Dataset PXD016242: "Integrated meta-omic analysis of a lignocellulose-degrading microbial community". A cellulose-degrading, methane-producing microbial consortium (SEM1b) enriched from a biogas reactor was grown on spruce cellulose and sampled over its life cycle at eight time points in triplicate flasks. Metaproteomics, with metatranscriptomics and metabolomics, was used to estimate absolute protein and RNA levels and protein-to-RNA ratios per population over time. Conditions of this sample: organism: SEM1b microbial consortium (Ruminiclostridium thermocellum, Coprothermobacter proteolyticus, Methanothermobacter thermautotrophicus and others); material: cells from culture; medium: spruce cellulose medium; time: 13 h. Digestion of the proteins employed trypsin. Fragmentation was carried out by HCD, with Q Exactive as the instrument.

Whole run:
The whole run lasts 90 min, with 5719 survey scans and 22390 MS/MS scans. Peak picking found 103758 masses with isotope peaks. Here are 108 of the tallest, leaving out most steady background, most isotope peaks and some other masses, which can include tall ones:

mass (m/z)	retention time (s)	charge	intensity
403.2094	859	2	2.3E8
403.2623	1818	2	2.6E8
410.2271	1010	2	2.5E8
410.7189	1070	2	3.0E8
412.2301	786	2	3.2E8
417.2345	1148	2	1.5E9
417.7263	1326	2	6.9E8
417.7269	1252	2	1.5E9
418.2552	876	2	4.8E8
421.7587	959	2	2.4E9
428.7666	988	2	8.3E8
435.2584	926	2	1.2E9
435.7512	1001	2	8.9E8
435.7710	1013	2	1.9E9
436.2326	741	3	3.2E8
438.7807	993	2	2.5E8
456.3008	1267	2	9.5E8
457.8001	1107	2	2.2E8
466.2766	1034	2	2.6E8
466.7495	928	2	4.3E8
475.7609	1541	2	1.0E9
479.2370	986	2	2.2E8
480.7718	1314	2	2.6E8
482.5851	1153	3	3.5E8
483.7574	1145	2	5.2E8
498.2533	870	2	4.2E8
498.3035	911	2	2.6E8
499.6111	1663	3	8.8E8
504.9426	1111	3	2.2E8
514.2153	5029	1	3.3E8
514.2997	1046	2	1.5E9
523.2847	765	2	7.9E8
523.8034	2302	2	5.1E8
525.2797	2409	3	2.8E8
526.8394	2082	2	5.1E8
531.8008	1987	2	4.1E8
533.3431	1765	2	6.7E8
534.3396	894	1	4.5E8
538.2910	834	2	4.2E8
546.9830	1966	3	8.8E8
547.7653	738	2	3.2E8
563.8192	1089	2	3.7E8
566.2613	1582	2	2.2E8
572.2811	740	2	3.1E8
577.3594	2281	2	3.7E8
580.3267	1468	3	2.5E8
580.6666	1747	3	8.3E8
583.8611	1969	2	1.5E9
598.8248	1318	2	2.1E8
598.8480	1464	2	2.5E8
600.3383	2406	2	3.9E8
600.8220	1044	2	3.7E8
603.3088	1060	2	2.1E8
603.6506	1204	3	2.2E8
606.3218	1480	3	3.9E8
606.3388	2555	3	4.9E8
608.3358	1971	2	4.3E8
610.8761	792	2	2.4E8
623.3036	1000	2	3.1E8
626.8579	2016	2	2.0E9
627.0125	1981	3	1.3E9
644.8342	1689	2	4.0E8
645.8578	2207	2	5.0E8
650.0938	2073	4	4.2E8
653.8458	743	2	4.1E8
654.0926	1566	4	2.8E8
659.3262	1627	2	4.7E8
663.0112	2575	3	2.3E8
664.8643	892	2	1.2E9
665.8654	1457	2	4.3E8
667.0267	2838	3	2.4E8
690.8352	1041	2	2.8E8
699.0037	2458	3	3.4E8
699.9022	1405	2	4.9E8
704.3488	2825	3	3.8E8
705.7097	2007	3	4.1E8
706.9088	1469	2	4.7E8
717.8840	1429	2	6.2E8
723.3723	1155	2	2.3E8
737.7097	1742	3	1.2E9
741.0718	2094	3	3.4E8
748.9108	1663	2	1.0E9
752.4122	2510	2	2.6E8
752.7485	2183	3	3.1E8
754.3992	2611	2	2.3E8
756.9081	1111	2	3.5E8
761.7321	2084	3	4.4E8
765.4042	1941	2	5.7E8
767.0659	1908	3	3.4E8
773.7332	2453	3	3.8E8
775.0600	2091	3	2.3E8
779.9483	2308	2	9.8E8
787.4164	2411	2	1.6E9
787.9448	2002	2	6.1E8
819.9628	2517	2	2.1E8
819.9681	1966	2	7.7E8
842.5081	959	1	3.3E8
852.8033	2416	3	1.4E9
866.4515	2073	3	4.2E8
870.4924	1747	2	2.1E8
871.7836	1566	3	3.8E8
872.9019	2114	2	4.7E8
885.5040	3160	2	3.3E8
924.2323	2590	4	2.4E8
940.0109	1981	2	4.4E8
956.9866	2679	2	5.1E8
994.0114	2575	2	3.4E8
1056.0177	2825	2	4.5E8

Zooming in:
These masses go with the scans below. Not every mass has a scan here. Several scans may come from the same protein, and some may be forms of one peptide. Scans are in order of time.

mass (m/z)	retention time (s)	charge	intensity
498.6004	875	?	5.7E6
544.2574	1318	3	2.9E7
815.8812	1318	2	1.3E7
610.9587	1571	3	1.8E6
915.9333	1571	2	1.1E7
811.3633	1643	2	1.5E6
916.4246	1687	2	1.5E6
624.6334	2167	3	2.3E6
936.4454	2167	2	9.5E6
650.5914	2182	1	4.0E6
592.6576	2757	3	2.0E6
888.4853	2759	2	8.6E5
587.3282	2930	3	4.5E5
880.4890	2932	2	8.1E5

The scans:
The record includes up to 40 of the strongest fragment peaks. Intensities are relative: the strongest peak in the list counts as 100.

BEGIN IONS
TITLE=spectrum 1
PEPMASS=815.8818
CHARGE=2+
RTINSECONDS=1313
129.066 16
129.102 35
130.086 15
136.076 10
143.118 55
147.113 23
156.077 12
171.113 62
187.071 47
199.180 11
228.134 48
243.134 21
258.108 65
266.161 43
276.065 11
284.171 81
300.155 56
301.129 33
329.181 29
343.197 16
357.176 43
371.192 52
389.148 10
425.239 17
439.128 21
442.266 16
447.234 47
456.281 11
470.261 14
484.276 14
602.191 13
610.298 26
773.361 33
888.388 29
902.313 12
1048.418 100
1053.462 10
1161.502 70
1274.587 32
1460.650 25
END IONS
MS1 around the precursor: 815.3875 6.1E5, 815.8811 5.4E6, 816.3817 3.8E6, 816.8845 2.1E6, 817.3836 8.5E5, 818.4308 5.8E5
Shortlist:
- VAGELLC[Carbamidomethyl]DYYYHK (99%)
From: Nucleoside-diphosphate-sugar epimerase (SAMN05660923_00475, A0A1H2SM35, Tepidimicrobium xylanilyticum)
Peak annotations:
y1+ 147.113
y2+ 284.171
y3+ 447.234
y4+ 610.298
y5+ 773.361
y6+ 888.388
y7+ 1048.418
y8+ 1161.502
y9+ 1274.587
y11+ 1460.650
b2+ 171.113
b3+ 228.134
b4+ 357.176
b5+ 470.261
y1-H2O+ 129.102
y1-NH3+ 130.086
y2-H2O+ 266.161
a2+ 143.118
a4+ 329.181
a5+ 442.266
int. AG 129.066
int. GE 187.071
int. EL 243.134
int. AGE 258.108
int. C[Carbamidomethyl]D 276.065
int. GEL 300.155
int. YH 301.129
int. AGEL 371.192
int. LC[Carbamidomethyl]D 389.148
int. C[Carbamidomethyl]DY 439.128
int. C[Carbamidomethyl]DYY 602.191
immonium Y 136.076

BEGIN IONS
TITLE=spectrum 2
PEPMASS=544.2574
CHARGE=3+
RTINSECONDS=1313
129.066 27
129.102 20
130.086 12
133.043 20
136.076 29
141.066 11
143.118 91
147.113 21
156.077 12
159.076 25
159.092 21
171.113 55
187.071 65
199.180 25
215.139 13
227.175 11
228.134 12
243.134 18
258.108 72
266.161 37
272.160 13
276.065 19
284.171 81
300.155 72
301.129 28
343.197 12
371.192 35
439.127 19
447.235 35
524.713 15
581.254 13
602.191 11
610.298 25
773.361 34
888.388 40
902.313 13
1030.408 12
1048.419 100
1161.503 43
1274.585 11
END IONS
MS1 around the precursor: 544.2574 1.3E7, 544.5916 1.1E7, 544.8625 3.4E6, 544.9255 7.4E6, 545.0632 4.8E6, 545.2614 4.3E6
Same neutral mass as scan 1, in a different charge state and at about the same time. The peaks in common include scan 1's y2+, y3+, y4+, y5+, y6+, y7+, y8+ and y9+.
Shortlist:
- VAGELLC[Carbamidomethyl]DYYYHK (99%)
From: Nucleoside-diphosphate-sugar epimerase (SAMN05660923_00475, A0A1H2SM35, Tepidimicrobium xylanilyticum)
Peak annotations:
y1+ 147.113
y2+ 284.171
y3+ 447.235
y4+ 610.298
y5+ 773.361
y6+ 888.388
y7+ 1048.419
y7++ 524.713
y8+ 1161.503
y8++ 581.254
y9+ 1274.585
b2+ 171.113
b3+ 228.134
y1-H2O+ 129.102
y1-NH3+ 130.086
y2-H2O+ 266.161
y7-H2O+ 1030.408
a2+ 143.118
int. AG 129.066
int. GE-CO 159.076
int. GE 187.071
int. LL-CO 199.180
int. EL-CO 215.139
int. LL 227.175
int. EL 243.134
int. AGE 258.108
int. C[Carbamidomethyl]D 276.065
int. GEL 300.155
int. YH 301.129
int. AGEL 371.192
int. C[Carbamidomethyl]DY 439.127
int. C[Carbamidomethyl]DYY 602.191
immonium C(cam) 133.043
immonium Y 136.076

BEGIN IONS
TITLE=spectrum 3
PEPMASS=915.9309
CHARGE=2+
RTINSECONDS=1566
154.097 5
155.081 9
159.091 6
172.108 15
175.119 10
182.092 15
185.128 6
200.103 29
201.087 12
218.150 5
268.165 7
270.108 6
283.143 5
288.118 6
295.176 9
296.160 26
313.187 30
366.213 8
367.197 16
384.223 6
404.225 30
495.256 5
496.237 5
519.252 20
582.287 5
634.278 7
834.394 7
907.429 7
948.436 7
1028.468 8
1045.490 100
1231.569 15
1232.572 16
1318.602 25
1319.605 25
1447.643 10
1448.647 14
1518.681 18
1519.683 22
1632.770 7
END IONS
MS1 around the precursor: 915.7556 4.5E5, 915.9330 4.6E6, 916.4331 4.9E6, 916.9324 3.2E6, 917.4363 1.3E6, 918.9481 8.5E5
Shortlist:
- QAIAESWPNSLDDSAAR (99%)
From: Nucleoside-diphosphate-sugar epimerase (SAMN05660923_00475, A0A1H2SM35, Tepidimicrobium xylanilyticum)
Peak annotations:
y1+ 175.119
y4+ 404.225
y5+ 519.252
y6+ 634.278
y8+ 834.394
y9+ 948.436
y10+ 1045.490
y11+ 1231.569
y12+ 1318.602
y13+ 1447.643
y14+ 1518.681
b2+ 200.103
b3+ 313.187
b4+ 384.223
y10-NH3+ 1028.468
b2-H2O+ 182.092
b3-H2O+ 295.176
b3-NH3+ 296.160
b4-H2O+ 366.213
b4-NH3+ 367.197
b5-H2O+ 495.256
b5-NH3+ 496.237
b6-H2O+ 582.287
a2+ 172.108
int. AI 185.128
int. AE 201.087
int. AES-H2O 270.108
int. AES 288.118
immonium W 159.091
y11+ isotope 1232.572
y12+ isotope 1319.605
y13+ isotope 1448.647
y14+ isotope 1519.683

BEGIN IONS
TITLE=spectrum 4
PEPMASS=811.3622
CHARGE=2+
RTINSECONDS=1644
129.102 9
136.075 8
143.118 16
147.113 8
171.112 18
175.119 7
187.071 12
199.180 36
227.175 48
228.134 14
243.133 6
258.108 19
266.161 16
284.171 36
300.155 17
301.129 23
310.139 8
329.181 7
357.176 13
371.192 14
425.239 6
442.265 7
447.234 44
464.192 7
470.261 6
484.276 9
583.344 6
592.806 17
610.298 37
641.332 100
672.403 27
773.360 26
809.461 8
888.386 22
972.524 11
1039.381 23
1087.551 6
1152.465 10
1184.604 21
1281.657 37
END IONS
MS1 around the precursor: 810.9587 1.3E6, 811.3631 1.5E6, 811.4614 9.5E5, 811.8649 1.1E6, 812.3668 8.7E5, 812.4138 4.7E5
Against scan 1, this peptide measures about 9.04 Da lighter. Recurring here: that scan's b4+, b5+, y1+, y2+, y3+, y4+, y5+ and y6+. Moved by the same mass: that scan's y7+ to 1039.381, y8+ to 1152.465.
Shortlist:
- VAGELLC[Trioxidation]DYYYHK (90%)
From: Nucleoside-diphosphate-sugar epimerase (SAMN05660923_00475, A0A1H2SM35, Tepidimicrobium xylanilyticum)
Peak annotations:
y1+ 147.113
y2+ 284.171
y3+ 447.234
y4+ 610.298
y5+ 773.360
y6+ 888.386
y7+ 1039.381
y8+ 1152.465
b2+ 171.112
b3+ 228.134
b4+ 357.176
b5+ 470.261
b6+ 583.344
y1-H2O+ 129.102
y2-H2O+ 266.161
a2+ 143.118
a4+ 329.181
a5+ 442.265
int. AGE 258.108
int. GEL 300.155
int. AGEL 371.192
int. YYH 464.192
immonium Y 136.075

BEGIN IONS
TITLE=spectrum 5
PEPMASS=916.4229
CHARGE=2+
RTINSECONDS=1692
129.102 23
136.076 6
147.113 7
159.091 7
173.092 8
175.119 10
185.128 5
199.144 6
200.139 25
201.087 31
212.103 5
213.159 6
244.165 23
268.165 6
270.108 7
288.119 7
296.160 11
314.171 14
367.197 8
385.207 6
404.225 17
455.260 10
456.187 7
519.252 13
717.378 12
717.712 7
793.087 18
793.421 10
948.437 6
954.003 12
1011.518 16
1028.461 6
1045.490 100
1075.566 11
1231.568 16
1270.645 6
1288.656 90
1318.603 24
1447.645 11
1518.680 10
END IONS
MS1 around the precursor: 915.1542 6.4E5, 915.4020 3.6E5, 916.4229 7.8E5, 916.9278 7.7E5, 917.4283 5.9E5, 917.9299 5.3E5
Compared with scan 3, the neutral mass is about 0.98 Da heavier. The peaks in common include that scan's y4+, y5+, y9+, y10+, y11+, y12+, y13+ and y14+. Moved by the same mass: scan 3's b2+ to 201.087, b3+ to 314.171, b4+ to 385.207.
Shortlist:
- Q[Deamidated]AIAESWPNSLDDSAAR (99%)
From: Nucleoside-diphosphate-sugar epimerase (SAMN05660923_00475, A0A1H2SM35, Tepidimicrobium xylanilyticum)
Peak annotations:
y1+ 175.119
y4+ 404.225
y5+ 519.252
y9+ 948.437
y10+ 1045.490
y11+ 1231.568
y12+ 1318.603
y13+ 1447.645
y14+ 1518.680
b2+ 201.087
b3+ 314.171
b4+ 385.207
y10-NH3+ 1028.461
b3-H2O+ 296.160
b4-H2O+ 367.197
a2+ 173.092
int. AI 185.128
int. PN 212.103
int. AES-H2O 270.108
int. AES 288.119
immonium W 159.091

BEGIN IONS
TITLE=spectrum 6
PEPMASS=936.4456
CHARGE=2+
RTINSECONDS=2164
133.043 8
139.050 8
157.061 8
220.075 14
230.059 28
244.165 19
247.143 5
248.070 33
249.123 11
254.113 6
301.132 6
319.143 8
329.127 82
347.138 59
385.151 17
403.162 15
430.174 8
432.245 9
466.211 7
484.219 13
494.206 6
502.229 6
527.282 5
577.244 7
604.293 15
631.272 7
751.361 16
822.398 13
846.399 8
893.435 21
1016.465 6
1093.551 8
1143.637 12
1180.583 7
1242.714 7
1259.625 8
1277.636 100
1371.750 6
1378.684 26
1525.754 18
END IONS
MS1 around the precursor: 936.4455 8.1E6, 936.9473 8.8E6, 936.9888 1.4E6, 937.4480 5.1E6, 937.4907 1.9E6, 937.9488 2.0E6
Shortlist:
- C[Carbamidomethyl]SVFTPSSIAAFGDSTPK (99%)
From: Nucleoside-diphosphate-sugar epimerase (SAMN05660923_00475, A0A1H2SM35, Tepidimicrobium xylanilyticum)
Peak annotations:
y2+ 244.165
y4+ 432.245
y6+ 604.293
y7+ 751.361
y8+ 822.398
y9+ 893.435
y11+ 1093.551
y12+ 1180.583
y13+ 1277.636
y14+ 1378.684
y15+ 1525.754
b2+ 248.070
b3+ 347.138
b4+ 494.206
y13-H2O+ 1259.625
b2-H2O+ 230.059
b3-H2O+ 329.127
b5-H2O+ 577.244
a1+ 133.043
a2+ 220.075
a3+ 319.143
a4+ 466.211
int. VF 247.143
int. FT 249.123
int. PSSIAA 527.282

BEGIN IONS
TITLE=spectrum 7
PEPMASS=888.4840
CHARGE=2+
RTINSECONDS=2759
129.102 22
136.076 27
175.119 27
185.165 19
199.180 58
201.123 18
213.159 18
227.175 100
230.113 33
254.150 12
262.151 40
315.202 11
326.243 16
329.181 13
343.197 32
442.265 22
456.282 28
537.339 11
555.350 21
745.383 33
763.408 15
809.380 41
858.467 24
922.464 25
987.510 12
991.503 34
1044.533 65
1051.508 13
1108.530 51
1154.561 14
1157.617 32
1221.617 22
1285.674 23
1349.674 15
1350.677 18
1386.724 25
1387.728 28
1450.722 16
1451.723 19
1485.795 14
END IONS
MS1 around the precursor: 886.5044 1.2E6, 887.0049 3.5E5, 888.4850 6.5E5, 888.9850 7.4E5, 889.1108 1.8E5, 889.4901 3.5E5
Shortlist:
- ILVTGALGQ[Deamidated]IGSELTM[Oxidation]R (99%)
From: Nucleoside-diphosphate-sugar epimerase (SAMN05660923_00475, A0A1H2SM35, Tepidimicrobium xylanilyticum)
Peak annotations:
y1+ 175.119
y7+ 809.380
y8+ 922.464
y9+ 1051.508
y10+ 1108.530
y11+ 1221.617
y13+ 1349.674
y14+ 1450.722
b2+ 227.175
b3+ 326.243
b6+ 555.350
y7-CH4SO+ 745.383
y8-CH4SO+ 858.467
y9-CH4SO+ 987.510
y10-CH4SO+ 1044.533
y11-CH4SO+ 1157.617
y13-CH4SO+ 1285.674
y14-CH4SO+ 1386.724
y15-CH4SO+ 1485.795
b6-H2O+ 537.339
a2+ 199.180
int. TGA 230.113
int. VTGA 329.181
int. TGAL 343.197
y13+ isotope 1350.677
y14-CH4SO+ isotope 1387.728
y14+ isotope 1451.723

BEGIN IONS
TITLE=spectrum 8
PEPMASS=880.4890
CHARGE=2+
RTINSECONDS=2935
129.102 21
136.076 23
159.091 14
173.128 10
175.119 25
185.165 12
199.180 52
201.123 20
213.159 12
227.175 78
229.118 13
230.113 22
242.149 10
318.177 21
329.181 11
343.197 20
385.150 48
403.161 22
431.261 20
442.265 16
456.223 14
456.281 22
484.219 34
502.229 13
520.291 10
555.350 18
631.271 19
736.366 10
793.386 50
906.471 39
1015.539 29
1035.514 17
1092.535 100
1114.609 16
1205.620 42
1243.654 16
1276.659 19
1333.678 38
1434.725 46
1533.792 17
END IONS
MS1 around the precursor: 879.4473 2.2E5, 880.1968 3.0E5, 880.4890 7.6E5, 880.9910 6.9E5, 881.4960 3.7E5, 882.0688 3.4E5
Relative to scan 7, this peptide measures about 15.99 Da lighter. Shared peaks include that scan's b2+, b6+ and y1+. Moved by the same mass: that scan's y7+ to 793.386, y8+ to 906.471, y9+ to 1035.514, y10+ to 1092.535, y11+ to 1205.620.
Shortlist:
- ILVTGALGQ[Deamidated]IGSELTMR (99%)
From: Nucleoside-diphosphate-sugar epimerase (SAMN05660923_00475, A0A1H2SM35, Tepidimicrobium xylanilyticum)
Peak annotations:
y1+ 175.119
y4+ 520.291
y6+ 736.366
y7+ 793.386
y8+ 906.471
y9+ 1035.514
y10+ 1092.535
y11+ 1205.620
y12+ 1276.659
y13+ 1333.678
y14+ 1434.725
y15+ 1533.792
b2+ 227.175
b6+ 555.350
a2+ 199.180
int. VT-CO 173.128
int. LV-CO 185.165
int. VT 201.123
int. LV 213.159
int. TGA 230.113
int. GAL 242.149
int. VTGA 329.181
int. TGAL 343.197

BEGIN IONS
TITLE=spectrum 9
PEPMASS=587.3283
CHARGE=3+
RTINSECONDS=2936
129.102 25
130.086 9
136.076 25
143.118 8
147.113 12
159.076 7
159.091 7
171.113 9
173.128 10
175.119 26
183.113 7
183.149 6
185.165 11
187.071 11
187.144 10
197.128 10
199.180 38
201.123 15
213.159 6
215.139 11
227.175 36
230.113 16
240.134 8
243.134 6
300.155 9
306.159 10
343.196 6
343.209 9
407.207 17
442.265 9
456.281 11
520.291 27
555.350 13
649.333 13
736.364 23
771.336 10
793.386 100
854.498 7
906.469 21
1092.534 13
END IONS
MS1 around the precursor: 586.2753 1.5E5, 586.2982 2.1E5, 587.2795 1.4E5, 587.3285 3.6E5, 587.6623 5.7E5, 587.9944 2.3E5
Same neutral mass as scan 8, at another charge and at about the same time. Shared peaks include that scan's b2+, b6+, y1+, y4+, y6+, y7+, y8+ and y10+.
Shortlist:
- ILVTGALGQ[Deamidated]IGSELTMR (95%)
From: Nucleoside-diphosphate-sugar epimerase (SAMN05660923_00475, A0A1H2SM35, Tepidimicrobium xylanilyticum)
Peak annotations:
y1+ 175.119
y2+ 306.159
y3+ 407.207
y4+ 520.291
y5+ 649.333
y6+ 736.364
y7+ 793.386
y8+ 906.469
y10+ 1092.534
b2+ 227.175
b6+ 555.350
b9+ 854.498
a2+ 199.180
int. LG-CO 143.118
int. TG 159.076
int. LG 171.113
int. VT-CO 173.128
int. VT-H2O 183.113
int. LV-CO 185.165
int. GQ[Deamidated] 187.071
int. LT-CO 187.144
int. LT-H2O 197.128
int. VT 201.123
int. LV 213.159
int. LT 215.139
int. TGA 230.113
int. Q[Deamidated]I 243.134
int. LGQ[Deamidated] 300.155
int. TGAL 343.196

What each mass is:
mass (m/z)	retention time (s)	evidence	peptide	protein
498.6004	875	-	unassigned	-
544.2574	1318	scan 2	VAGELLC[Carbamidomethyl]DYYYHK	Nucleoside-diphosphate-sugar epimerase (A0A1H2SM35)
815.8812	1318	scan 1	VAGELLC[Carbamidomethyl]DYYYHK	Nucleoside-diphosphate-sugar epimerase (A0A1H2SM35)
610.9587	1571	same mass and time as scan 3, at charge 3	QAIAESWPNSLDDSAAR	Nucleoside-diphosphate-sugar epimerase (A0A1H2SM35)
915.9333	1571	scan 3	QAIAESWPNSLDDSAAR	Nucleoside-diphosphate-sugar epimerase (A0A1H2SM35)
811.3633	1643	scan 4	VAGELLC[Trioxidation]DYYYHK	Nucleoside-diphosphate-sugar epimerase (A0A1H2SM35)
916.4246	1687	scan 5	Q[Deamidated]AIAESWPNSLDDSAAR	Nucleoside-diphosphate-sugar epimerase (A0A1H2SM35)
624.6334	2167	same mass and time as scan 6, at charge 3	C[Carbamidomethyl]SVFTPSSIAAFGDSTPK	Nucleoside-diphosphate-sugar epimerase (A0A1H2SM35)
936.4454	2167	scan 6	C[Carbamidomethyl]SVFTPSSIAAFGDSTPK	Nucleoside-diphosphate-sugar epimerase (A0A1H2SM35)
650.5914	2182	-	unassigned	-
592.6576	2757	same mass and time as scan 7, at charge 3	ILVTGALGQ[Deamidated]IGSELTM[Oxidation]R	Nucleoside-diphosphate-sugar epimerase (A0A1H2SM35)
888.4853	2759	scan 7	ILVTGALGQ[Deamidated]IGSELTM[Oxidation]R	Nucleoside-diphosphate-sugar epimerase (A0A1H2SM35)
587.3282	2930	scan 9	ILVTGALGQ[Deamidated]IGSELTMR	Nucleoside-diphosphate-sugar epimerase (A0A1H2SM35)
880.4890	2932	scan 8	ILVTGALGQ[Deamidated]IGSELTMR	Nucleoside-diphosphate-sugar epimerase (A0A1H2SM35)

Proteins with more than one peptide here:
- Scans 1, 2, 3, 4, 5, 6, 7, 8 and 9: 4 peptides of Nucleoside-diphosphate-sugar epimerase (SAMN05660923_00475, A0A1H2SM35, Tepidimicrobium xylanilyticum). These scans cover residues 4-20, 111-128, 148-160 and 274-290 of its 318 residues.